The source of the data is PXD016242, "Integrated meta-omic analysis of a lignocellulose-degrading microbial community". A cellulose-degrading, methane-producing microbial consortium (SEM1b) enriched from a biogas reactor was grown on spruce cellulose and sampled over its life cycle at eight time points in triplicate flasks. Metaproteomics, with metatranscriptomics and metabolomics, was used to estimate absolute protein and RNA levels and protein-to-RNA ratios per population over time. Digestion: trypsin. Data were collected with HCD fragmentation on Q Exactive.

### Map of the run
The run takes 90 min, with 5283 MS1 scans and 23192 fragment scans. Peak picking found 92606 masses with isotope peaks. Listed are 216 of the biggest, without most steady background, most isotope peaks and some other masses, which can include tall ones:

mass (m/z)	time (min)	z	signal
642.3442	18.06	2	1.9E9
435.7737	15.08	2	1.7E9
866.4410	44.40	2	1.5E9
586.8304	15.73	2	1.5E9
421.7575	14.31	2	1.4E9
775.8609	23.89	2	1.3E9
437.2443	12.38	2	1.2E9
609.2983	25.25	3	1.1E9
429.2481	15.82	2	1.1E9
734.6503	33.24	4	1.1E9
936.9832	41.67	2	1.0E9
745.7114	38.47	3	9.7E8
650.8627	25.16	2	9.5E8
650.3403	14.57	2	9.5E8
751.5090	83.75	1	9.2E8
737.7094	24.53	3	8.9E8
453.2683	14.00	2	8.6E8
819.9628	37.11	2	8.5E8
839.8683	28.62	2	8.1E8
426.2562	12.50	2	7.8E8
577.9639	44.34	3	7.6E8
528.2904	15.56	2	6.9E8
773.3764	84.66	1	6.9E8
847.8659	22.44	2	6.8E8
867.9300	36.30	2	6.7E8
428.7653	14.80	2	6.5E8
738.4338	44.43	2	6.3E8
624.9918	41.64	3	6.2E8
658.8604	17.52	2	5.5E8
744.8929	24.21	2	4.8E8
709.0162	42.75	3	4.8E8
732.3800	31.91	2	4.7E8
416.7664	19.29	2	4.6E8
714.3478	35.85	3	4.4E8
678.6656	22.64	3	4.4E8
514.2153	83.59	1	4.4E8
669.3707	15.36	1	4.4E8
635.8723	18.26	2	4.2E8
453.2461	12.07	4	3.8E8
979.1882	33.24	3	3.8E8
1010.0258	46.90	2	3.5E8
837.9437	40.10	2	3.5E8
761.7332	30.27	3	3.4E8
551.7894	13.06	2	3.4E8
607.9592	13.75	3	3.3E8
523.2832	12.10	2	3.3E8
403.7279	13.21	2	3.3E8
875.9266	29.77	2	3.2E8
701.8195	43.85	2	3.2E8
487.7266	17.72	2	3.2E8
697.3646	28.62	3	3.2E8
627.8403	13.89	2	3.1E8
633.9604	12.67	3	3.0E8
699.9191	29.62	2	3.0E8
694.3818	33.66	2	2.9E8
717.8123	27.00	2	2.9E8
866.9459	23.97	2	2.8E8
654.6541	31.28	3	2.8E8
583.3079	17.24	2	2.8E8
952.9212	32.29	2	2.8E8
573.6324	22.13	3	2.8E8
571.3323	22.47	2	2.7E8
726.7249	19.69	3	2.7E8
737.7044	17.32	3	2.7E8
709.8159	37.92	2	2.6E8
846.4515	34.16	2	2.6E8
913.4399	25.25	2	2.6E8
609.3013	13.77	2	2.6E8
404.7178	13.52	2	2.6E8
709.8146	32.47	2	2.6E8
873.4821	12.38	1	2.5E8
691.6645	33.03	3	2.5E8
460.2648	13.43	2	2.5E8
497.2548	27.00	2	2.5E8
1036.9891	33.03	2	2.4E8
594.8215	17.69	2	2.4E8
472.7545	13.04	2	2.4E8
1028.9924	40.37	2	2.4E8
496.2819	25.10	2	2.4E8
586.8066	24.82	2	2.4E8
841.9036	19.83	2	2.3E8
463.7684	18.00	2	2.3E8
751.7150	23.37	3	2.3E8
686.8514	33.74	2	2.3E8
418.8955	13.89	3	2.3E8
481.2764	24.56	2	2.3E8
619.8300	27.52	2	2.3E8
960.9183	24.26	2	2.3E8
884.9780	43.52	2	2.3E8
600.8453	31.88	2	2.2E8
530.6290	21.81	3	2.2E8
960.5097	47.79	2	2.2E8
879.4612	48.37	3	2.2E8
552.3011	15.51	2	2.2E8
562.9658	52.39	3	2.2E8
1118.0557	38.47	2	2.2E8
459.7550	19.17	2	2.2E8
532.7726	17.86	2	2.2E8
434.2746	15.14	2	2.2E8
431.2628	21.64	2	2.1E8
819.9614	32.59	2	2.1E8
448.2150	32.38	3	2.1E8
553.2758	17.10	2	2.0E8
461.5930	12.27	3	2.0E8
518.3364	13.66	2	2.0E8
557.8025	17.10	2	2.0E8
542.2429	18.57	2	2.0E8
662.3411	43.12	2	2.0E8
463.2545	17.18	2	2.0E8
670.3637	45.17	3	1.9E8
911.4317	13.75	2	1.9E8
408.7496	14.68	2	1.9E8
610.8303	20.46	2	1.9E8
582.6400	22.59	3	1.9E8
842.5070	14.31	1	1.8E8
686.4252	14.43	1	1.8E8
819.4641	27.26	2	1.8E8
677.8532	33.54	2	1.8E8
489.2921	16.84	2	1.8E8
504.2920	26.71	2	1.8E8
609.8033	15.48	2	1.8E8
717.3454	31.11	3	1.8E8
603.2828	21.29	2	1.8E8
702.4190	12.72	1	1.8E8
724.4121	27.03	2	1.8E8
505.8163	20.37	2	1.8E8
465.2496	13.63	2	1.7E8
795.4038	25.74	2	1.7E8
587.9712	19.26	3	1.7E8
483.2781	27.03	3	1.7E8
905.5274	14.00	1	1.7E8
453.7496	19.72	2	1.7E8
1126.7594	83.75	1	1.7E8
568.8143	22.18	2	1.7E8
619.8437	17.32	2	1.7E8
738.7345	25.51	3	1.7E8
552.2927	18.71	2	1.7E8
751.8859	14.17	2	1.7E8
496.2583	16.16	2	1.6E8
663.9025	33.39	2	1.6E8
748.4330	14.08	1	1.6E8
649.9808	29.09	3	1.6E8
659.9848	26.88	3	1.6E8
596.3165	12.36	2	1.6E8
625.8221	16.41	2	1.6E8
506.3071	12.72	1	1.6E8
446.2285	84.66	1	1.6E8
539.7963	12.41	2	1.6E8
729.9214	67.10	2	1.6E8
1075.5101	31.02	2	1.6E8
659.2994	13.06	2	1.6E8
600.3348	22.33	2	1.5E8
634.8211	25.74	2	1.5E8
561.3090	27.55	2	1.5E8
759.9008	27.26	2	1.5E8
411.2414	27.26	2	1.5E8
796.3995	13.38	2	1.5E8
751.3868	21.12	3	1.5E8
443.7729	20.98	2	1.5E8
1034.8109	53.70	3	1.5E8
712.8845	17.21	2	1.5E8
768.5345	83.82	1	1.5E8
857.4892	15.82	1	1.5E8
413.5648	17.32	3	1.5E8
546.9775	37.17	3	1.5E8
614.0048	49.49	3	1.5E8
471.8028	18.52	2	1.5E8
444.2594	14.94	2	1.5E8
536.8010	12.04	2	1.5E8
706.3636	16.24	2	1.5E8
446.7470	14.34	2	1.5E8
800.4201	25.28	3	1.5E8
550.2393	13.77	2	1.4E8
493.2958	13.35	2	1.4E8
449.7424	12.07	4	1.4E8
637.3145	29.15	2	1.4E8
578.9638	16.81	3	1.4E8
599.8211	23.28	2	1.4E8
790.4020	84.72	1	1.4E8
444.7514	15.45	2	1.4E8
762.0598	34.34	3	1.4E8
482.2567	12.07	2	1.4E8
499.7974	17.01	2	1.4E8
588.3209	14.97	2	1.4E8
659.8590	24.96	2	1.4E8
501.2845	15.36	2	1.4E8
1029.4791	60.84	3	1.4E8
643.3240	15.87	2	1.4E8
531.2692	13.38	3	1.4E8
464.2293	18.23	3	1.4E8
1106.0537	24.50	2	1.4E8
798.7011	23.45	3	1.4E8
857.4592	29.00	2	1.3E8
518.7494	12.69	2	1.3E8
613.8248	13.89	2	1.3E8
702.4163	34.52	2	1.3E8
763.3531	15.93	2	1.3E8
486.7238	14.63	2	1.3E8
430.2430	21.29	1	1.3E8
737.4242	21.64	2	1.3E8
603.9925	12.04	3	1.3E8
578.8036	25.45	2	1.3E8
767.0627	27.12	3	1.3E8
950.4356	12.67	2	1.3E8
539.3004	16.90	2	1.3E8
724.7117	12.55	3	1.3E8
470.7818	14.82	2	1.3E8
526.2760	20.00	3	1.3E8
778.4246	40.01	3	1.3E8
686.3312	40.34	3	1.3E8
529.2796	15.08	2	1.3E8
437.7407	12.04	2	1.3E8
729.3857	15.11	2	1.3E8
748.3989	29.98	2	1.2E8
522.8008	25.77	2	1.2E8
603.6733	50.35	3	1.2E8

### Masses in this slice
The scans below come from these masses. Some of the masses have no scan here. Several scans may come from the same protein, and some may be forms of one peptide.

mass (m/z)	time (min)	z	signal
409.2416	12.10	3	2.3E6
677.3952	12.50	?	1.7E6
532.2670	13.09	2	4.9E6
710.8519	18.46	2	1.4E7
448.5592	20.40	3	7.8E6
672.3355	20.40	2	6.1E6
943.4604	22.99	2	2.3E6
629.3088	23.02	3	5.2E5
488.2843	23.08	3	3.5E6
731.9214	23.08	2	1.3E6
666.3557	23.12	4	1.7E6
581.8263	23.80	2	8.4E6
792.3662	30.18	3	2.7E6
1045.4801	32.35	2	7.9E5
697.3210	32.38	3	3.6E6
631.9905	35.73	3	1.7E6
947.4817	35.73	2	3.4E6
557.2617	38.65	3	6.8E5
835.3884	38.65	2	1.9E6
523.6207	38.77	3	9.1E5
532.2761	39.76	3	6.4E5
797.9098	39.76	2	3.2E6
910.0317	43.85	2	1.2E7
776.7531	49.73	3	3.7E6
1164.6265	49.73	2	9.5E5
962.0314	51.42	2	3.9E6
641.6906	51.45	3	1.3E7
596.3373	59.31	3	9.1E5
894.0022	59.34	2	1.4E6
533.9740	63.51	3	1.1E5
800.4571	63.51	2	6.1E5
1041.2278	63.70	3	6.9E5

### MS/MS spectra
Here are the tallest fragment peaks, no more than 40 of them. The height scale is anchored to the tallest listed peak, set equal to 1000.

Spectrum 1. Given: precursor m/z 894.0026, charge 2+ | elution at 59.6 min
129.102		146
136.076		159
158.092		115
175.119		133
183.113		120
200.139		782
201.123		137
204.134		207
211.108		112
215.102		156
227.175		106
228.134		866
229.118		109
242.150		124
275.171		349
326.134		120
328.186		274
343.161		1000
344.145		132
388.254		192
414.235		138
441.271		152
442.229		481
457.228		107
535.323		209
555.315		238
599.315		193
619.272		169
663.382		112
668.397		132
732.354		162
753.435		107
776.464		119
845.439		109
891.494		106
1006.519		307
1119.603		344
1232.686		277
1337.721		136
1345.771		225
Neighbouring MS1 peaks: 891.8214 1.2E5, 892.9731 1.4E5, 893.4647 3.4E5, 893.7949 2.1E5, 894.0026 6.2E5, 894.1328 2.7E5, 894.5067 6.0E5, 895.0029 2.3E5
Identified fragments:
- 129.102: y1-H2O
- 200.139: a2
- 201.123: internal ID-CO
- 204.134: y2
- 211.108: b2-NH3
- 215.102: internal DV
- 227.175: internal LL
- 228.134: b2
- 229.118: internal ID
- 242.150: internal IQ
- 275.171: y3
- 326.134: b3-NH3
- 328.186: internal IDV
- 343.161: b3
- 344.145: internal IDD
- 388.254: y4
- 414.235: a4
- 441.271: internal IDVL
- 442.229: b4
- 457.228: internal LIDD
- 535.323: y5
- 555.315: b5
- 663.382: y6
- 668.397: b6
- 776.464: y7
- 891.494: y8
- 1006.519: y9
- 1119.603: y10
- 1232.686: y11
- 1345.771: y12
Candidate: NIDVLLIDDIQFIAGK
Reliability: 0.99
Source protein: Chromosomal replication initiator protein DnaA (dnaA, A3DHZ4, Acetivibrio thermocellus)

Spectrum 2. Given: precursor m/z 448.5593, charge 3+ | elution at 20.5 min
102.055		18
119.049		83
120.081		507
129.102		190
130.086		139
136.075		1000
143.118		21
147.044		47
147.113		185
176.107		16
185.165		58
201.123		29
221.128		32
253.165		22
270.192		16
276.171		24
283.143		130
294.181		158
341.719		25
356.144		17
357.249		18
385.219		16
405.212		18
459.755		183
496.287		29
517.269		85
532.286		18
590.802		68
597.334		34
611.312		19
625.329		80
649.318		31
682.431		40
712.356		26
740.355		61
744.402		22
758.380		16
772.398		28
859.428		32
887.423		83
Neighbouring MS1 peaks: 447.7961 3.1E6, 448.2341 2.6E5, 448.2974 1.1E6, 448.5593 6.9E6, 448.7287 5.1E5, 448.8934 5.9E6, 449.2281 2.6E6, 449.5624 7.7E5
Identified fragments:
- 102.055: immonium E
- 120.081: immonium F
- 129.102: y1-H2O
- 130.086: y1-NH3
- 136.075: immonium Y
- 147.113: y1
- 270.192: internal IR
- 276.171: y2-H2O
- 283.143: a2
- 294.181: y2
- 356.144: internal PEE
- 385.219: internal DIR
- 405.212: y3-H2O
- 459.755: y7++
- 496.287: internal IRPE
- 517.269: y8++
- 532.286: internal FDIR
- 590.802: y9++
- 649.318: y5
Candidate: YFDIRPEEFK
Reliability: 0.99
Source protein: Chromosomal replication initiator protein DnaA (dnaA, A3DHZ4, Acetivibrio thermocellus)

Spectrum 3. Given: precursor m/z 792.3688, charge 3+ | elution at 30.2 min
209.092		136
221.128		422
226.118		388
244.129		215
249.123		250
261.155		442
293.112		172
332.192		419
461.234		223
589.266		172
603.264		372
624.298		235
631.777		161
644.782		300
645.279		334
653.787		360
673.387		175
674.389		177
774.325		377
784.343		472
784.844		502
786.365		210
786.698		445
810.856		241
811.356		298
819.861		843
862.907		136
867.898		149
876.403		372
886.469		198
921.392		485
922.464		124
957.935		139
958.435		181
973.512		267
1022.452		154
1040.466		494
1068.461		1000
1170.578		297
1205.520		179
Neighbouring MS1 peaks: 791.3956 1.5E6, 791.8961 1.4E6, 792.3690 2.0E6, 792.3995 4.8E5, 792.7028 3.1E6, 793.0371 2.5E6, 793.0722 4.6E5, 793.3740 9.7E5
Identified fragments:
- 221.128: internal TF-CO
- 244.129: y2-NH3
- 249.123: internal TF
- 261.155: y2
- 293.112: internal YE
- 332.192: y3
- 461.234: y4
- 603.264: b9++
- 624.298: y5
- 644.782: b10-H2O++
- 645.279: b5
- 653.787: b10++
- 774.325: b6
- 784.343: b12++
- 784.844: b12++ isotope
- 786.365: p-H2O+++
- 786.698: p-NH3+++
- 810.856: b13-H2O++
- 811.356: b13-NH3++
- 819.861: b13++
- 867.898: b14-NH3++
- 876.403: b14++
- 921.392: b7
- 922.464: y8
- 957.935: b15++
- 958.435: b15++ isotope
- 1022.452: b16++
- 1040.466: a8
- 1068.461: b8
- 1170.578: y10
- 1205.520: b9
Candidate: ERTEEEFFHTFNALYEANK
Reliability: 0.98
Source protein: Chromosomal replication initiator protein DnaA (dnaA, A3DHZ4, Acetivibrio thermocellus)

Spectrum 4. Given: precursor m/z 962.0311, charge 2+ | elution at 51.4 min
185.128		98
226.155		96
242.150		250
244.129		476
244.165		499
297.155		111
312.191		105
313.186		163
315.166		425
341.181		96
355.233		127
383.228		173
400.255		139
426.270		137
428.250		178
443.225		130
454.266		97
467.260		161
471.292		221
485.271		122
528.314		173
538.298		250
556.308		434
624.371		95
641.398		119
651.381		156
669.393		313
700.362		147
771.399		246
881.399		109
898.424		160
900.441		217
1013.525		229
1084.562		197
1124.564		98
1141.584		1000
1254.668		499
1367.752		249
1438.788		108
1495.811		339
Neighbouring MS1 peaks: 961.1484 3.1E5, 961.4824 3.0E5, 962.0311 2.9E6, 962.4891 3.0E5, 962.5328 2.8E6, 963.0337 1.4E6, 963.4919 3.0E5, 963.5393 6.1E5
Identified fragments:
- 341.181: internal DKP
- 454.266: internal LDKP
- 485.271: y8++
- 528.314: a5
- 538.298: b5-H2O
- 556.308: b5
- 641.398: a6
- 651.381: b6-H2O
- 669.393: b6
- 1084.562: y9
- 1254.668: y11
- 1367.752: y12
Candidate: GIVER(cit)IGLDKPFLSYSK
Reliability: 0.35
Source protein: Acetate kinase (ackA, B5Y7W0, Coprothermobacter proteolyticus), if the peptide is right

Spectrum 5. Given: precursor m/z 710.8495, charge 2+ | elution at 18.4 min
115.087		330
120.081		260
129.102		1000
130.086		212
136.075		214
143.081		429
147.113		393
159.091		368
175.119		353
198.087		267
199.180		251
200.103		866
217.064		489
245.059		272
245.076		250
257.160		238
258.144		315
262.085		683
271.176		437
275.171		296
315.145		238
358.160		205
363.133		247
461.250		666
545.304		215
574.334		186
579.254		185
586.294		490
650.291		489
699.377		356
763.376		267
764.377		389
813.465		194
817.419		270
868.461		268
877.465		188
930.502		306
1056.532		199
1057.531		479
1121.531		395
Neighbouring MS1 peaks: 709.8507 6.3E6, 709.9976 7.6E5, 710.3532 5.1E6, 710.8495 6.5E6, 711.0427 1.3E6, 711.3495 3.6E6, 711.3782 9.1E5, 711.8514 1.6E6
Identified fragments:
- 129.102: y1-H2O
- 130.086: y1-NH3
- 147.113: y1
- 159.091: immonium W
- 198.087: b2-CH4SO
- 245.059: b2-NH3
- 257.160: y2-H2O
- 258.144: y2-NH3
- 262.085: b2
- 275.171: y2
- 363.133: b3
- 461.250: y3
- 574.334: y4
- 817.419: y6
- 930.502: y7
Candidate: M(ox)NTQLNEIWQK
Reliability: 0.99
Source protein: Chromosomal replication initiator protein DnaA (dnaA, A3DHZ4, Acetivibrio thermocellus)

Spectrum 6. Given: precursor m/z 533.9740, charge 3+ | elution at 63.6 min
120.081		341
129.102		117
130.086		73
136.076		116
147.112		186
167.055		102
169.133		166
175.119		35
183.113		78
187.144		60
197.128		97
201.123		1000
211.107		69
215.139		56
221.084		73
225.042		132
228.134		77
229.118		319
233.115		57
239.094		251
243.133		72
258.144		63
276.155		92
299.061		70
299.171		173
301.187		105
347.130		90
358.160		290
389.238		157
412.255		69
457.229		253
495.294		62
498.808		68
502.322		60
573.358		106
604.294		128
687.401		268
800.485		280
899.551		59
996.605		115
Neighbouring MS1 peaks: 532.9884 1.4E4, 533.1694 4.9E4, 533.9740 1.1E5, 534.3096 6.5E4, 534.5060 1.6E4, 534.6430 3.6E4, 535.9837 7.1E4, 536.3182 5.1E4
Identified fragments:
- 120.081: immonium F
- 129.102: y1-H2O
- 130.086: y1-NH3
- 147.112: y1
- 169.133: internal PV-CO
- 197.128: internal PV
- 201.123: a2
- 211.107: b2-H2O
- 215.139: internal IE-CO
- 228.134: internal LN
- 229.118: b2
- 243.133: internal IE
- 258.144: y2-H2O
- 276.155: y2
- 299.171: internal LNA
- 358.160: b3
- 389.238: y3
- 412.255: internal LNAI
- 457.229: b4
- 495.294: internal PVLNA
- 498.808: y9++
- 502.322: y4
- 573.358: y5
- 604.294: b5
- 687.401: y6
- 800.485: y7
- 899.551: y8
- 996.605: y9
Candidate: DIEVFPVLNAILEK
Reliability: 0.99
Source protein: UPF0371 protein Cst_c20430 (Cst_c20430, L7VRK4, Thermoclostridium stercorarium)

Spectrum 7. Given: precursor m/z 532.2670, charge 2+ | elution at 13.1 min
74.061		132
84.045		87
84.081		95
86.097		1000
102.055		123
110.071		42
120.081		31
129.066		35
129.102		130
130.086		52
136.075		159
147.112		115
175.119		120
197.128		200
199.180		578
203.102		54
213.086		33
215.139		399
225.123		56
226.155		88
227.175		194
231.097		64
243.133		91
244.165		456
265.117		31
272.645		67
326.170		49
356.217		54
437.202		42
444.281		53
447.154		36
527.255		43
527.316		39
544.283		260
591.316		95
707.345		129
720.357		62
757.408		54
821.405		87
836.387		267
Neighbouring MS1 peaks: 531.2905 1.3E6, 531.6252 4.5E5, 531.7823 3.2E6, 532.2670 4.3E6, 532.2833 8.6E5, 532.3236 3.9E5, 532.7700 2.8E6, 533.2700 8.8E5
Identified fragments:
- 74.061: immonium T
- 84.045: immonium E-H2O
- 84.081: immonium K-NH3
- 86.097: immonium L/I
- 102.055: a1
- 129.102: y1-H2O
- 130.086: y1-NH3
- 147.112: y1
- 203.102: internal TE-CO
- 213.086: internal TE-H2O
- 215.139: a2
- 225.123: b2-H2O
- 226.155: y2-H2O
- 231.097: internal TE
- 243.133: b2
- 244.165: y2
- 326.170: b3-H2O
- 444.281: y4
- 527.316: y5-CH4SO
- 591.316: y5
- 720.357: y6
- 757.408: y7-CH4SO
- 821.405: y7
Candidate: ELTEM(ox)SLPK
Reliability: 0.90
Source protein: Chromosomal replication initiator protein DnaA (dnaA, A3DHZ4, Acetivibrio thermocellus)

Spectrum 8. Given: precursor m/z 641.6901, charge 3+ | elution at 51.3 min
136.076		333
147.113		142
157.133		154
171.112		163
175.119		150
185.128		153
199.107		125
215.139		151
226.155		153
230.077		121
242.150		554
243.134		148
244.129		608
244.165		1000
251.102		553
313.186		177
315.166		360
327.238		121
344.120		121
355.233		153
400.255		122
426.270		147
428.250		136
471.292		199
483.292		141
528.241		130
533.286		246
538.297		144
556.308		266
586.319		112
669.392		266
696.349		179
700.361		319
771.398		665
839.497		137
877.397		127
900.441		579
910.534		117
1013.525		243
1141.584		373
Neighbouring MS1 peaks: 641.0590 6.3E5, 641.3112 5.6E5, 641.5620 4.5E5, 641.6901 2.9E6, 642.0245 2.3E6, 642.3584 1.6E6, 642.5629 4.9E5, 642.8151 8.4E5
Identified fragments:
- 136.076: immonium Y
- 147.113: y1
- 171.112: b2
- 199.107: y3++
- 538.297: b5-H2O
- 556.308: b5
- 669.392: b6
- 839.497: b8
Candidate: GIVER(cit)IGLDKPFLSYSK
Reliability: 0.35
Source protein: Acetate kinase (ackA, B5Y7W0, Coprothermobacter proteolyticus), if the peptide is right

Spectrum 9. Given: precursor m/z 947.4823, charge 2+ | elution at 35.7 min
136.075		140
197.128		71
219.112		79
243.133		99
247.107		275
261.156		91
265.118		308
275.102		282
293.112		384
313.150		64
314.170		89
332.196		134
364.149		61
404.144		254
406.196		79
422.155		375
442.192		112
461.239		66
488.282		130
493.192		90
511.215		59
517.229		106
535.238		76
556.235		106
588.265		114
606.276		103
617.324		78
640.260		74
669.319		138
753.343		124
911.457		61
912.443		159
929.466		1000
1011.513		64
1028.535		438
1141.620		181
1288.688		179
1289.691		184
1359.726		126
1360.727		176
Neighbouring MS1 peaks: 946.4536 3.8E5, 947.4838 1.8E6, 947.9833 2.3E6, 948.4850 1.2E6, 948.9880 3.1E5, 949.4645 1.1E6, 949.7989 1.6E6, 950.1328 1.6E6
Identified fragments:
- 136.075: immonium Y
- 197.128: internal VP
- 219.112: internal AF
- 243.133: internal EI
- 261.156: y2
- 265.118: a2
- 275.102: b2-H2O
- 293.112: b2
- 313.150: internal PSQ
- 314.170: internal EIA
- 332.196: internal IAF
- 404.144: b3-H2O
- 406.196: internal YEI
- 422.155: b3
- 442.192: internal PSQE
- 461.239: internal EIAF
- 488.282: y4
- 517.229: b4-H2O
- 535.238: b4
- 556.235: internal PSQEN
- 588.265: b5-H2O
- 606.276: b5
- 617.324: y5
- 669.319: internal PSQENL
- 753.343: b6
- 911.457: y8-H2O
- 912.443: y8-NH3
- 929.466: y8
- 1011.513: y9-NH3
- 1028.535: y9
- 1141.620: y10
- 1288.688: y11
- 1289.691: y11 isotope
- 1359.726: y12
- 1360.727: y12 isotope
Candidate: EYEIAFIVPSQENLNK
Reliability: 0.99
Source protein: Chromosomal replication initiator protein DnaA (dnaA, A3DHZ4, Acetivibrio thermocellus)

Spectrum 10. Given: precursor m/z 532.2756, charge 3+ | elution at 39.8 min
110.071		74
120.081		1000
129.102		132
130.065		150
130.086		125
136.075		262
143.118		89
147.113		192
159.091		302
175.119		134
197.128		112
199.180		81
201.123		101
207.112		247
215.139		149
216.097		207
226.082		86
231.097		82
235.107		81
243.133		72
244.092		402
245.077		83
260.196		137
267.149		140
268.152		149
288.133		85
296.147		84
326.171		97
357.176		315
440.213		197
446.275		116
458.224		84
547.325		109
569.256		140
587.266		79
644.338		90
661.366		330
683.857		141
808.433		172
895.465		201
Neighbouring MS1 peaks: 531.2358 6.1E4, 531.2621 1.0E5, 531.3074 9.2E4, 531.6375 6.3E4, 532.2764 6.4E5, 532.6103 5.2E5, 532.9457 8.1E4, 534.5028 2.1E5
Identified fragments:
- 120.081: immonium F
- 129.102: y1-H2O
- 130.086: y1-NH3
- 147.113: y1
- 159.091: immonium W
- 197.128: internal LT-H2O
- 201.123: internal IS
- 207.112: internal SF-CO
- 215.139: internal LT
- 216.097: a2
- 226.082: b2-H2O
- 231.097: internal TE
- 235.107: internal SF
- 243.133: internal EL
- 244.092: b2
- 260.196: y2
- 288.133: internal TW
- 357.176: b3
- 440.213: b4-H2O
- 446.275: y3
- 458.224: b4
- 547.325: y4
- 569.256: b5-H2O
- 587.266: b5
- 644.338: y5-NH3
- 661.366: y5
- 808.433: y6
- 895.465: y7
Candidate: NELTEISFNTWIK
Reliability: 0.99
Source protein: Chromosomal replication initiator protein DnaA (dnaA, A3DHZ4, Acetivibrio thermocellus)

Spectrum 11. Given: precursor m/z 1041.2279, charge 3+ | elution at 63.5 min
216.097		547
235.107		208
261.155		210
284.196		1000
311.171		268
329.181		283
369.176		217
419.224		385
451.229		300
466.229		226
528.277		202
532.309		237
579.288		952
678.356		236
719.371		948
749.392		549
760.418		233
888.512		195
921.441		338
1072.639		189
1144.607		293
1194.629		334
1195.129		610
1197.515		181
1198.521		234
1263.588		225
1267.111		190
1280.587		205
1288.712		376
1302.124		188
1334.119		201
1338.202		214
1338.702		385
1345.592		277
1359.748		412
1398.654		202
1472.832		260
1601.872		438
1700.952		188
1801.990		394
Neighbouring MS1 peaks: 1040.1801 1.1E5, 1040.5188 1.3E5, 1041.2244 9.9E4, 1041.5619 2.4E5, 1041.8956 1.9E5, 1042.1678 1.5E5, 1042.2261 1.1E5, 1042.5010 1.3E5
Identified fragments:
- 261.155: y2
- 284.196: b3
- 419.224: y4
- 532.309: y5
- 760.418: y7
- 888.512: y8
- 1072.639: y10
- 1194.629: y22++
- 1195.129: y22++ isotope
- 1288.712: y12
- 1338.202: y25++
- 1338.702: y25++ isotope
- 1359.748: y13
- 1472.832: y14
- 1601.872: y15
- 1700.952: y16
- 1801.990: y17
Candidate: VIAYSSLTENEITVELASEALKDILSANK
Reliability: 0.90
Source protein: Chromosomal replication initiator protein DnaA (dnaA, A3DHZ4, Acetivibrio thermocellus)

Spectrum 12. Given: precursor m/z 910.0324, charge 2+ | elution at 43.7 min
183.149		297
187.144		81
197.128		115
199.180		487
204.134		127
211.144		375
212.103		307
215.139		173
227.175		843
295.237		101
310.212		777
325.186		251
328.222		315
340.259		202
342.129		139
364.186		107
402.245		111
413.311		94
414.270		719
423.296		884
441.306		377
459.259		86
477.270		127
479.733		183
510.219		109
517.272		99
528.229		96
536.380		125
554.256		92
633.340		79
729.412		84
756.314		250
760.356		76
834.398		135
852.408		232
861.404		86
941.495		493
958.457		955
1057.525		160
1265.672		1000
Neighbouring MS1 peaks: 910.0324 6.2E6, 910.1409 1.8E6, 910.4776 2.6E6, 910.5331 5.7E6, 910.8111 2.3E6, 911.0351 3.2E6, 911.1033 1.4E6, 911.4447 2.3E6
Identified fragments: no ion series assigned
Candidate: unknown

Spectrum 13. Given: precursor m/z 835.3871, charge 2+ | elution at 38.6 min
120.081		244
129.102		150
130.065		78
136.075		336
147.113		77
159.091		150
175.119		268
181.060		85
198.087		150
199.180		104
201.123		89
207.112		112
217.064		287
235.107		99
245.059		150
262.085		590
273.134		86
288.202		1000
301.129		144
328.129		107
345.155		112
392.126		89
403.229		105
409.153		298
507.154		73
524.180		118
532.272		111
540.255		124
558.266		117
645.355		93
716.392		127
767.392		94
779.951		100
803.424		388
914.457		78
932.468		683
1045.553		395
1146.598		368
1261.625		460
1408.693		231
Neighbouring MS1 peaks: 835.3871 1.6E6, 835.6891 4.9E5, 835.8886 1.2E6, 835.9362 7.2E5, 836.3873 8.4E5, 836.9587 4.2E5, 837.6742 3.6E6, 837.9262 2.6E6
Identified fragments:
- 120.081: immonium F
- 175.119: y1
- 198.087: b2-CH4SO
- 245.059: b2-NH3
- 262.085: b2
- 288.202: y2
- 345.155: b3-CH4SO
- 392.126: b3-NH3
- 403.229: y3
- 409.153: b3
- 507.154: b4-NH3
- 524.180: b4
- 532.272: y4
- 645.355: y5
- 716.392: y6
- 803.424: y7
- 914.457: y8-H2O
- 932.468: y8
- 1045.553: y9
- 1146.598: y10
- 1261.625: y11
- 1408.693: y12
Candidate: M(ox)NFDTIESAIEDIR
Reliability: 0.99
Source protein: Riboflavin biosynthesis protein RibBA (ribBA, A3DBL8, Acetivibrio thermocellus)

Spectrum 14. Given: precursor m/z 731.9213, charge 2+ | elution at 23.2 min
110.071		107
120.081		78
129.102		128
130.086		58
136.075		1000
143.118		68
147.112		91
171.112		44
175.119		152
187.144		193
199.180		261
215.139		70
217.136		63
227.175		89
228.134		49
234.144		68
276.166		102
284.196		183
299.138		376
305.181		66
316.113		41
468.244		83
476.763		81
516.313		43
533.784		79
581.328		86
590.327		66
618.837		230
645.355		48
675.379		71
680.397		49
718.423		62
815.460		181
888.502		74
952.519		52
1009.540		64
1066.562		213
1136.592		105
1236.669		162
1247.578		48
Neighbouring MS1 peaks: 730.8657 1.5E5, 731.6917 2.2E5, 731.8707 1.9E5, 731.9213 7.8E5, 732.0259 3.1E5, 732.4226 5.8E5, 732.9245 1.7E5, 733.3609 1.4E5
Identified fragments:
- 110.071: immonium H
- 143.118: internal IG-CO
- 171.112: internal IG
- 175.119: y1
- 199.180: a2
- 227.175: b2
- 228.134: internal GLG
- 284.196: b3
- 476.763: y8++
- 516.313: y4
- 533.784: y10++
- 590.327: y11++
- 618.837: y12++
- 645.355: y5
- 675.379: y13++
- 815.460: y7
- 952.519: y8
- 1009.540: y9
- 1066.562: y10
- 1236.669: y12
Candidate: LIGLGGHGLEIVER
Reliability: 0.99
Source protein: Riboflavin biosynthesis protein RibBA (ribBA, A3DBL8, Acetivibrio thermocellus)

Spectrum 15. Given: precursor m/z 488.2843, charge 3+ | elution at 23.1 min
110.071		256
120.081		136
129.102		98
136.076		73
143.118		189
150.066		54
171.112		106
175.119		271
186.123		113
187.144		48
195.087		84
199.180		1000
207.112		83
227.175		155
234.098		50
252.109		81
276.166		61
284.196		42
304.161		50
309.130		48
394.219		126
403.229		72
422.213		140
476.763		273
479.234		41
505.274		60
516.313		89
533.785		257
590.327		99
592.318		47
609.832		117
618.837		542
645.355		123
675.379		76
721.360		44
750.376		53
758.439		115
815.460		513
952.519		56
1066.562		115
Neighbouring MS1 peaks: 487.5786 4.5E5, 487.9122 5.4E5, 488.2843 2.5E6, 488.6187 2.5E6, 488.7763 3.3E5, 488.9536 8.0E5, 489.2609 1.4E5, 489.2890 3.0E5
Same neutral mass as scan 14, at another charge and at about the same time. Shared peaks include that scan's y7, y8, y8++, y10, y10++, y11++, y12++ and y13++.
Identified fragments:
- 110.071: immonium H
- 143.118: internal IG-CO
- 171.112: internal IG
- 175.119: y1
- 195.087: internal GH
- 199.180: a2
- 227.175: b2
- 252.109: internal GGH
- 284.196: b3
- 304.161: y2
- 309.130: internal GGHG
- 403.229: y3
- 476.763: y8++
- 505.274: y9++
- 516.313: y4
- 533.785: y10++
- 590.327: y11++
- 609.832: y12-H2O++
- 618.837: y12++
- 645.355: y5
- 675.379: y13++
- 758.439: y6
- 815.460: y7
- 952.519: y8
- 1066.562: y10
Candidate: LIGLGGHGLEIVER
Reliability: 0.99
Source protein: Riboflavin biosynthesis protein RibBA (ribBA, A3DBL8, Acetivibrio thermocellus)

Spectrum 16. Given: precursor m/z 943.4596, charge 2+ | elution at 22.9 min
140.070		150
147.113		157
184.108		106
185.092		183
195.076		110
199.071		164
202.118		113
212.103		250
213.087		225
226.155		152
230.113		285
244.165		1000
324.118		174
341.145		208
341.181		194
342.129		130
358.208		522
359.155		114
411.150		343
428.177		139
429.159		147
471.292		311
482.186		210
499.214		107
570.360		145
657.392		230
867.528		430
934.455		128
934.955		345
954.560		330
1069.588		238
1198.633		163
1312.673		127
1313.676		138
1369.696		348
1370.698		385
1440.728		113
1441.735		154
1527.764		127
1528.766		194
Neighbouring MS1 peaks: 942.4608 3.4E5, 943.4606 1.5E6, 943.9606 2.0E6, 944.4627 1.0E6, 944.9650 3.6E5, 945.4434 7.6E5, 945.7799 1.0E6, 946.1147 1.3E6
Identified fragments:
- 147.113: y1
- 185.092: internal SP
- 202.118: a2
- 212.103: b2-H2O
- 213.087: b2-NH3
- 226.155: y2-H2O
- 230.113: b2
- 244.165: y2
- 341.145: b3-H2O
- 341.181: y3-NH3
- 342.129: b3-NH3
- 358.208: y3
- 359.155: b3
- 428.177: b4-H2O
- 429.159: b4-NH3
- 471.292: y4
- 499.214: b5-H2O
- 570.360: y5
- 657.392: y6
- 867.528: y8
- 934.455: p-H2O++
- 954.560: y9
- 1069.588: y10
- 1198.633: y11
- 1312.673: y12
- 1313.676: y12 isotope
- 1369.696: y13
- 1370.698: y13 isotope
- 1440.728: y14
- 1441.735: y14 isotope
- 1527.764: y15
- 1528.766: y15 isotope
Candidate: QTESAGNEDSPLSVLNPK
Reliability: 0.99
Source protein: Chromosomal replication initiator protein DnaA (dnaA, A3DHZ4, Acetivibrio thermocellus)

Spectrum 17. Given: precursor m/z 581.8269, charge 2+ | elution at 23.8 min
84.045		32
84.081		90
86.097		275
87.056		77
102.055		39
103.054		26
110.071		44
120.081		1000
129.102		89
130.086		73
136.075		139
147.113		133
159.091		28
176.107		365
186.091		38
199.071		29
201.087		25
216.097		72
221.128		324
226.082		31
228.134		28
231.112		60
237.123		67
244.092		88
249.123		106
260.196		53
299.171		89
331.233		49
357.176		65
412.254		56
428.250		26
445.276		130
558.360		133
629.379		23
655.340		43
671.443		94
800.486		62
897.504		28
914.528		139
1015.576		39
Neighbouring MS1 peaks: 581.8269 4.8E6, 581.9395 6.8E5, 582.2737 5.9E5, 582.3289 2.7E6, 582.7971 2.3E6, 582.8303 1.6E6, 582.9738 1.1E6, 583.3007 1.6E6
Identified fragments:
- 84.045: immonium E-H2O
- 84.081: immonium K-NH3
- 86.097: immonium L/I
- 87.056: immonium N
- 102.055: immonium E
- 120.081: immonium F
- 129.102: y1-H2O
- 130.086: y1-NH3
- 147.113: y1
- 216.097: internal TN
- 221.128: a2
- 226.082: internal NE-H2O
- 228.134: internal IN
- 231.112: b2-H2O
- 244.092: internal NE
- 249.123: b2
- 260.196: y2
- 299.171: internal INA
- 331.233: y3
- 357.176: internal NEL
- 412.254: internal LINA
- 428.250: y4-NH3
- 445.276: y4
- 558.360: y5
- 671.443: y6
- 800.486: y7
- 897.504: y8-NH3
- 914.528: y8
- 1015.576: y9
Candidate: FTNELINAIK
Reliability: 0.99
Source protein: Chromosomal replication initiator protein DnaA (dnaA, A3DHZ4, Acetivibrio thermocellus)

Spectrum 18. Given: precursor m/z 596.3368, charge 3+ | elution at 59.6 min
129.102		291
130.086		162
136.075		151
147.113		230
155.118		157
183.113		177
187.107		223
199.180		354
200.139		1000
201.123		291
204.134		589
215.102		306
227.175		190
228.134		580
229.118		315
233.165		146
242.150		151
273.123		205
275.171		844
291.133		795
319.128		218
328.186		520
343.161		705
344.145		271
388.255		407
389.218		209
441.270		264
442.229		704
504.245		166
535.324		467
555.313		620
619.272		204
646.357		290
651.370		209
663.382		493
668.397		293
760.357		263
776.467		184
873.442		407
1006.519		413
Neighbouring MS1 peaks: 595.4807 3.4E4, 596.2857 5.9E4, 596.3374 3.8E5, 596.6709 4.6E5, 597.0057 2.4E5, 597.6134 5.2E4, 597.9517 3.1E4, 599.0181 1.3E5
Same neutral mass as scan 1, in a different charge state and at about the same time. Recurring here: that scan's b6, y2, y3, y4, y5, y6, y7 and y9.
Identified fragments:
- 129.102: y1-H2O
- 130.086: y1-NH3
- 147.113: y1
- 187.107: y2-NH3
- 199.180: internal LL-CO
- 200.139: a2
- 201.123: internal ID-CO
- 204.134: y2
- 215.102: internal DV
- 227.175: internal LL
- 228.134: b2
- 229.118: internal ID
- 242.150: internal IQ
- 275.171: y3
- 328.186: internal IDV
- 343.161: b3
- 344.145: internal IDD
- 388.255: y4
- 389.218: internal IQF
- 441.270: internal IDVL
- 442.229: b4
- 504.245: internal DIQF
- 535.324: y5
- 555.313: b5
- 646.357: y6-NH3
- 651.370: b6-NH3
- 663.382: y6
- 668.397: b6
- 776.467: y7
- 1006.519: y9
Candidate: NIDVLLIDDIQFIAGK
Reliability: 0.99
Source protein: Chromosomal replication initiator protein DnaA (dnaA, A3DHZ4, Acetivibrio thermocellus)

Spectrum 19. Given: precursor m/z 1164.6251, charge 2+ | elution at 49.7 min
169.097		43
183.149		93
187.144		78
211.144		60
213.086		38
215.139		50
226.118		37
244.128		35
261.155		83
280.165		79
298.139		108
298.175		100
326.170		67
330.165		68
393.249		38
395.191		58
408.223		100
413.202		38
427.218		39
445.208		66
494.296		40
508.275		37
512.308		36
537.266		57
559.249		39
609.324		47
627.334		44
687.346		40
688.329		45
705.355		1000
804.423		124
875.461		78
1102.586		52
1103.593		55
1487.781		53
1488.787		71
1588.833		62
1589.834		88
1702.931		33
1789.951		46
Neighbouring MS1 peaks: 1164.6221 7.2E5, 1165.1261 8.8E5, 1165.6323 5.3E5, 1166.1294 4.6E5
Identified fragments:
- 169.097: internal PA
- 183.149: internal PL-CO
- 187.144: a2
- 211.144: internal PL
- 213.086: internal DP
- 215.139: b2
- 244.128: y2-NH3
- 261.155: y2
- 280.165: internal PLS-H2O
- 298.139: internal PAE
- 298.175: internal PLS
- 326.170: internal IDP
- 330.165: b3
- 408.223: y3
- 413.202: internal DPLS
- 427.218: b4
- 445.208: internal PAEF
- 512.308: internal PLSLT
- 537.266: y4
- 559.249: internal PAEFN
- 609.324: b6-H2O
- 627.334: b6
- 687.346: y6-H2O
- 688.329: y6-NH3
- 705.355: y6
- 804.423: y7
- 875.461: y8
- 1102.586: y10
- 1103.593: y10 isotope
- 1487.781: y14
- 1488.787: y14 isotope
- 1588.833: y15
- 1589.834: y15 isotope
- 1702.931: b17-H2O
Candidate: TIDPLSLTGNTINLAVPAEFNK
Reliability: 0.99
Source protein: Chromosomal replication initiator protein DnaA (dnaA, A3DHZ4, Acetivibrio thermocellus)

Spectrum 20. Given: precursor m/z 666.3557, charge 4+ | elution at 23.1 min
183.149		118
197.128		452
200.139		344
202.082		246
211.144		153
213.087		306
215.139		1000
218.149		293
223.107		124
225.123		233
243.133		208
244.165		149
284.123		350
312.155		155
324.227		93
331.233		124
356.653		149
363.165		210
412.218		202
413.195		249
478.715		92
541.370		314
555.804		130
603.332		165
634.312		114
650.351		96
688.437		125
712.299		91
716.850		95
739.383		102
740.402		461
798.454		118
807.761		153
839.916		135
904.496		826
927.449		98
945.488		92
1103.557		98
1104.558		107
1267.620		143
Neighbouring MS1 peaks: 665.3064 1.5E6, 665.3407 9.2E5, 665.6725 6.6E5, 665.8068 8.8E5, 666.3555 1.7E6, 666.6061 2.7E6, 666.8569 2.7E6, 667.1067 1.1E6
Identified fragments:
- 183.149: internal PL-CO
- 200.139: y2-H2O
- 202.082: internal SN
- 211.144: internal PL
- 213.087: internal PD
- 215.139: a2
- 218.149: y2
- 225.123: b2-H2O
- 243.133: b2
- 284.123: internal PDA
- 312.155: b3-H2O
- 324.227: internal PLI
- 331.233: y3
- 412.218: internal LSNP
- 541.370: y5
- 603.332: y16+++
- 688.437: y6
- 740.402: y20+++
- 798.454: y14++
- 904.496: y16++
Candidate: ELSNPDAKPDDFVRPGHVFPLIAK
Reliability: 0.90
Source protein: Riboflavin biosynthesis protein RibBA (ribBA, A3DBL8, Acetivibrio thermocellus)

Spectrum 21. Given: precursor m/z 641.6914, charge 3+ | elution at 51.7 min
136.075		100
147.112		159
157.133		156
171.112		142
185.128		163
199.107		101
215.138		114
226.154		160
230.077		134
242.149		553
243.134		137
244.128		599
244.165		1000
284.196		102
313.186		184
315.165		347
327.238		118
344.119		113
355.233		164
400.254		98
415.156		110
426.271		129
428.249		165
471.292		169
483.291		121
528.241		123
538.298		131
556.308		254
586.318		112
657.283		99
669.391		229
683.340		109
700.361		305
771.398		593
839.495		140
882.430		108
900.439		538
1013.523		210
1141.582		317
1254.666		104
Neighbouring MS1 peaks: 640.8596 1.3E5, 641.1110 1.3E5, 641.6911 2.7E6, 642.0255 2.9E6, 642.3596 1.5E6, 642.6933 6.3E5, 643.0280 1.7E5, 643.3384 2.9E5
Identified fragments:
- 136.075: immonium Y
- 147.112: y1
- 171.112: b2
- 199.107: y3++
- 538.298: b5-H2O
- 556.308: b5
- 669.391: b6
- 839.495: b8
- 1254.666: y11
Candidate: GIVER(cit)IGLDKPFLSYSK
Reliability: 0.35
Source protein: Acetate kinase (ackA, B5Y7W0, Coprothermobacter proteolyticus), if the peptide is right

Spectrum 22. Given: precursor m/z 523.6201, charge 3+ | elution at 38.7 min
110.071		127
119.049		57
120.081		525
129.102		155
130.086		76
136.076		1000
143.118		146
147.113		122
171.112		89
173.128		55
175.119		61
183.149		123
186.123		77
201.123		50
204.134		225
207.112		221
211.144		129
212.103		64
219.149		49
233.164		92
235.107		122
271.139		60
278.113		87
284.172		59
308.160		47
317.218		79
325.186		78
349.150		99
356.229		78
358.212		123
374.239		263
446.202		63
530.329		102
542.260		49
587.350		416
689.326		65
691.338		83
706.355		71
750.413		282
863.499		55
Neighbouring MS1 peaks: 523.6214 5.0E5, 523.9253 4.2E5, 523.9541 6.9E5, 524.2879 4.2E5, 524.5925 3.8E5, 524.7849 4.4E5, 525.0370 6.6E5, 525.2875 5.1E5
Identified fragments:
- 120.081: immonium F
- 129.102: y1-H2O
- 130.086: y1-NH3
- 136.076: immonium Y
- 143.118: internal GL-CO
- 147.113: y1
- 171.112: internal GL
- 183.149: internal PL-CO
- 186.123: y2-H2O
- 204.134: y2
- 207.112: a2
- 211.144: internal PL
- 212.103: internal NP
- 235.107: b2
- 271.139: internal GGVG
- 278.113: internal YN
- 317.218: y3
- 325.186: internal NPL
- 349.150: b3
- 356.229: y4-H2O
- 358.212: internal PLF
- 374.239: y4
- 446.202: b4
- 530.329: y6
- 542.260: b5-NH3
- 587.350: y7
- 689.326: b6-NH3
- 706.355: b6
- 750.413: y8
- 863.499: y9
Candidate: AYNPLFIYGGVGLGK
Reliability: 0.99
Source protein: Chromosomal replication initiator protein DnaA (dnaA, A3DHZ4, Acetivibrio thermocellus)

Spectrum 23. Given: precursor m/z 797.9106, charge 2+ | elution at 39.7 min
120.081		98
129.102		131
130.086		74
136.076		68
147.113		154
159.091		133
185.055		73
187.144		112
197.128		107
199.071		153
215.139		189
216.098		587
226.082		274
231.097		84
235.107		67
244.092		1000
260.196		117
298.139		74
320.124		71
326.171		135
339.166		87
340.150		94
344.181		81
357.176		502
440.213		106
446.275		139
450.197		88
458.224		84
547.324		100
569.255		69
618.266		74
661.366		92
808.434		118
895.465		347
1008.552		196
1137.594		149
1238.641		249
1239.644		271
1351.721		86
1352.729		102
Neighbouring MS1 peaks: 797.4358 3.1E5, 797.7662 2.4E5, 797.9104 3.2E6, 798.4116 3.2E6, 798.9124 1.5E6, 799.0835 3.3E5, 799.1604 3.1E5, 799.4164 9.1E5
Same neutral mass as scan 10, at another charge and at about the same time. Shared peaks include scan 10's b4, y1, y2, y3, y4, y5, y6 and y7.
Identified fragments:
- 120.081: immonium F
- 129.102: y1-H2O
- 130.086: y1-NH3
- 147.113: y1
- 159.091: immonium W
- 187.144: internal LT-CO
- 197.128: internal LT-H2O
- 215.139: internal LT
- 216.098: a2
- 226.082: b2-H2O
- 231.097: internal TE
- 235.107: internal SF
- 244.092: b2
- 260.196: y2
- 326.171: internal ELT-H2O
- 339.166: b3-H2O
- 340.150: b3-NH3
- 344.181: internal ELT
- 357.176: b3
- 440.213: b4-H2O
- 446.275: y3
- 450.197: internal SFNT
- 458.224: b4
- 547.324: y4
- 569.255: b5-H2O
- 661.366: y5
- 808.434: y6
- 895.465: y7
- 1008.552: y8
- 1137.594: y9
- 1238.641: y10
- 1239.644: y10 isotope
- 1351.721: y11
- 1352.729: y11 isotope
Candidate: NELTEISFNTWIK
Reliability: 0.99
Source protein: Chromosomal replication initiator protein DnaA (dnaA, A3DHZ4, Acetivibrio thermocellus)

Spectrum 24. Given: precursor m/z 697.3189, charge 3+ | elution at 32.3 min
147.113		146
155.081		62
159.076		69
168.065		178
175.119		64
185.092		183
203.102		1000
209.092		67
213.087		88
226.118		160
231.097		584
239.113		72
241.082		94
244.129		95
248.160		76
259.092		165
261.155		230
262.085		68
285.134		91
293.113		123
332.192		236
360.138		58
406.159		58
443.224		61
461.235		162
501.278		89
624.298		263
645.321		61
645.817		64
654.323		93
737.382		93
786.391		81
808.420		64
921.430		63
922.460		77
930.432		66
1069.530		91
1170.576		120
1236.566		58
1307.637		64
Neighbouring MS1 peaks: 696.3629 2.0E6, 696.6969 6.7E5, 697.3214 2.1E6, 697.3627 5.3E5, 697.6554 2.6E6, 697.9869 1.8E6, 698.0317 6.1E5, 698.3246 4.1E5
Against scan 3, the neutral mass is about 285.15 Da lighter. Shared peaks include scan 3's y2, y3, y4, y5, y8 and y10. Moved by the same mass: that scan's b5 to 360.138 (b3 here).
Identified fragments:
- 147.113: y1
- 203.102: a2
- 213.087: b2-H2O
- 231.097: b2
- 239.113: internal HT
- 241.082: internal EE-H2O
- 244.129: y2-NH3
- 259.092: internal EE
- 261.155: y2
- 285.134: internal FH
- 293.113: internal YE
- 332.192: y3
- 360.138: b3
- 406.159: internal EEF
- 443.224: y4-H2O
- 461.235: y4
- 624.298: y5
- 645.321: y11-H2O++
- 645.817: y11-H2O++ isotope
- 654.323: y11++
- 737.382: y6
- 808.420: y7
- 921.430: y15-H2O++
- 922.460: y8
- 930.432: y15++
- 1069.530: y9
- 1170.576: y10
- 1307.637: y11
Candidate: TEEEFFHTFNALYEANK
Reliability: 0.99
Source protein: Chromosomal replication initiator protein DnaA (dnaA, A3DHZ4, Acetivibrio thermocellus)

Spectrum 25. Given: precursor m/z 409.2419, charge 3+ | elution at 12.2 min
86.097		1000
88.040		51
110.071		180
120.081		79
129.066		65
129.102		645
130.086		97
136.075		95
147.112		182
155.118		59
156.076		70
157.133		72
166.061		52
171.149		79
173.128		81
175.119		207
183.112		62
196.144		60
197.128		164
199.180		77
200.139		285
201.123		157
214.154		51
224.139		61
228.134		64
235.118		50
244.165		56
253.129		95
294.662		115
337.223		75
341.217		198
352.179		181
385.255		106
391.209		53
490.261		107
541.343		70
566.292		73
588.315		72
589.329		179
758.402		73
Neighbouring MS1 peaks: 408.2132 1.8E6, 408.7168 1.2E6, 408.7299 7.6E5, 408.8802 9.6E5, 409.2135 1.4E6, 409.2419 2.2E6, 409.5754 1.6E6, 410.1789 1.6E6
Identified fragments:
- 86.097: immonium L/I
- 88.040: immonium D
- 129.102: y1-H2O
- 130.086: y1-NH3
- 147.112: y1
- 214.154: a2
- 224.139: b2-H2O
- 244.165: y2
- 337.223: b3-H2O
- 341.217: y3
- 758.402: y7
Candidate: QIILSSDKPPK
Reliability: 0.80
Alternatives: QIIISSDKPPK (confidence 0.05)
Source protein: Chromosomal replication initiator protein DnaA (dnaA, A3DHZ4, Acetivibrio thermocellus)

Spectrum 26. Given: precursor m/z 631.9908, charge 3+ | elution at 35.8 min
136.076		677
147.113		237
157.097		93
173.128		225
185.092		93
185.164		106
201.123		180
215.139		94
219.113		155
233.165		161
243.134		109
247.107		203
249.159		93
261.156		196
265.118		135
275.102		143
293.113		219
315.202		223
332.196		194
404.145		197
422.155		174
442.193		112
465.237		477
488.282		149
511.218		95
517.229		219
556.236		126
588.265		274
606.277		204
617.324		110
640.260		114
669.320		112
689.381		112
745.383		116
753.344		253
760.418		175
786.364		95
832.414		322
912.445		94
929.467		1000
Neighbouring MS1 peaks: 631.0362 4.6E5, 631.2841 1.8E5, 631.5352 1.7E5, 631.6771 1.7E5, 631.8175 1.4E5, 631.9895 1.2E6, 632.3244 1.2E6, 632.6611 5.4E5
Same neutral mass as scan 9, at another charge and at about the same time. The peaks in common include that scan's b2, b3, b5, b6, y2, y4, y5 and y8.
Identified fragments:
- 136.076: immonium Y
- 147.113: y1
- 157.097: internal PS-CO
- 185.092: internal PS
- 215.139: internal EI-CO
- 219.113: internal AF
- 243.134: internal EI
- 261.156: y2
- 265.118: a2
- 275.102: b2-H2O
- 293.113: b2
- 332.196: internal IAF
- 404.145: b3-H2O
- 422.155: b3
- 442.193: internal PSQE
- 465.237: y8++
- 488.282: y4
- 517.229: b4-H2O
- 556.236: internal PSQEN
- 588.265: b5-H2O
- 606.277: b5
- 617.324: y5
- 669.320: internal PSQENL
- 745.383: y6
- 753.344: b6
- 832.414: y7
- 912.445: y8-NH3
- 929.467: y8
Candidate: EYEIAFIVPSQENLNK
Reliability: 0.99
Source protein: Chromosomal replication initiator protein DnaA (dnaA, A3DHZ4, Acetivibrio thermocellus)

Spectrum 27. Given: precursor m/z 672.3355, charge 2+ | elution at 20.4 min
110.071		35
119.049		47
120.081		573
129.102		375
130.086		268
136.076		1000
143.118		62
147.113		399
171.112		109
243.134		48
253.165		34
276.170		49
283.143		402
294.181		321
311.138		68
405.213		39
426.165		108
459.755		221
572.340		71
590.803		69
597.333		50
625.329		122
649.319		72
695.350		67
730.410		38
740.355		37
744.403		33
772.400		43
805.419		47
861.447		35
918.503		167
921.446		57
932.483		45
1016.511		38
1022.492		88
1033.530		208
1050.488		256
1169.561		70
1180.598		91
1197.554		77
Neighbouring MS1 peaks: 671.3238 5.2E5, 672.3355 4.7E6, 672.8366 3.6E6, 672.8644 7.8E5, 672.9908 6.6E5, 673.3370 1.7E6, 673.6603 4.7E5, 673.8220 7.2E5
The same neutral mass as scan 2, in a different charge state and at about the same time. The peaks in common include that scan's y1, y2, y5, y7++ and y9++.
Identified fragments:
- 120.081: immonium F
- 129.102: y1-H2O
- 130.086: y1-NH3
- 136.076: immonium Y
- 147.113: y1
- 276.170: y2-H2O
- 283.143: a2
- 294.181: y2
- 311.138: b2
- 405.213: y3-H2O
- 426.165: b3
- 459.755: y7++
- 590.803: y9++
- 649.319: y5
- 695.350: b5
- 805.419: y6
- 918.503: y7
- 921.446: b7
- 1016.511: y8-NH3
- 1022.492: a8
- 1033.530: y8
- 1050.488: b8
- 1169.561: a9
- 1180.598: y9
- 1197.554: b9
Candidate: YFDIRPEEFK
Reliability: 0.99
Source protein: Chromosomal replication initiator protein DnaA (dnaA, A3DHZ4, Acetivibrio thermocellus)
Probably mixed in: AVIEAMGTPLTNK (2+, m/z 672.86): b2 171.112, y5 572.340, y7 730.410, y8 861.447, y9 932.483

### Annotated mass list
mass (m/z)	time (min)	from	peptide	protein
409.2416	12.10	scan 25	QIILSSDKPPK (I or L uncertain)	dnaA
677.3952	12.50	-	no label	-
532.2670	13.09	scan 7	ELTEM(ox)SLPK	dnaA
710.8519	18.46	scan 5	M(ox)NTQLNEIWQK	dnaA
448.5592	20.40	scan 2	YFDIRPEEFK	dnaA
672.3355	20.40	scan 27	YFDIRPEEFK	dnaA
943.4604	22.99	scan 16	QTESAGNEDSPLSVLNPK	dnaA
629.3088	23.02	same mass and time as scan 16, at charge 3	QTESAGNEDSPLSVLNPK	dnaA
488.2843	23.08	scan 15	LIGLGGHGLEIVER	ribBA
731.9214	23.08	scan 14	LIGLGGHGLEIVER	ribBA
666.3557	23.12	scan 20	ELSNPDAKPDDFVRPGHVFPLIAK	ribBA
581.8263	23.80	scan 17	FTNELINAIK	dnaA
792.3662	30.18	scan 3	ERTEEEFFHTFNALYEANK	dnaA
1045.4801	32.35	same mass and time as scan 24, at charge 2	TEEEFFHTFNALYEANK	dnaA
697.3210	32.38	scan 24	TEEEFFHTFNALYEANK	dnaA
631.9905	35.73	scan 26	EYEIAFIVPSQENLNK	dnaA
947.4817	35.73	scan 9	EYEIAFIVPSQENLNK	dnaA
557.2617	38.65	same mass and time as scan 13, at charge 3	M(ox)NFDTIESAIEDIR	ribBA
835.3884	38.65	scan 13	M(ox)NFDTIESAIEDIR	ribBA
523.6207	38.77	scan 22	AYNPLFIYGGVGLGK	dnaA
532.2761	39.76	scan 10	NELTEISFNTWIK	dnaA
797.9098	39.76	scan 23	NELTEISFNTWIK	dnaA
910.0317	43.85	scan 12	no label	-
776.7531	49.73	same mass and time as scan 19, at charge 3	TIDPLSLTGNTINLAVPAEFNK	dnaA
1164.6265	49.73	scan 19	TIDPLSLTGNTINLAVPAEFNK	dnaA
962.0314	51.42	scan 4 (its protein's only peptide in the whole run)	GIVER(cit)IGLDKPFLSYSK (only a guess)	ackA, if the peptide is right (rests on one peptide)
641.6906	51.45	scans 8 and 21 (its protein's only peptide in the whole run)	GIVER(cit)IGLDKPFLSYSK (only a guess)	ackA, if the peptide is right (rests on one peptide)
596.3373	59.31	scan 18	NIDVLLIDDIQFIAGK	dnaA
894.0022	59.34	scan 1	NIDVLLIDDIQFIAGK	dnaA
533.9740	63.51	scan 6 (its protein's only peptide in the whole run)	DIEVFPVLNAILEK	UPF0371 protein Cst_c20430 (L7VRK4) (rests on one peptide)
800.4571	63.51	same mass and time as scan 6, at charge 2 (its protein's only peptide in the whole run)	DIEVFPVLNAILEK	UPF0371 protein Cst_c20430 (L7VRK4) (rests on one peptide)
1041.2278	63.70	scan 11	VIAYSSLTENEITVELASEALKDILSANK	dnaA

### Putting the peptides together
- Scans 1, 2, 3, 5, 7, 9, 10, 11, 16, 17, 18, 19, 22, 23, 24, 25, 26 and 27: 14 peptides of Chromosomal replication initiator protein DnaA (dnaA, A3DHZ4, Acetivibrio thermocellus). These scans cover residues 1-11, 18-52, 74-89, 93-110, 139-153, 181-190, 203-248, 317-345, 361-370 and 391-399 of its 443 residues.
- Scans 13, 14, 15 and 20: 3 peptides of Riboflavin biosynthesis protein RibBA (ribBA, A3DBL8, Acetivibrio thermocellus). These scans cover residues 1-14, 109-132 and 358-371 of its 413 residues.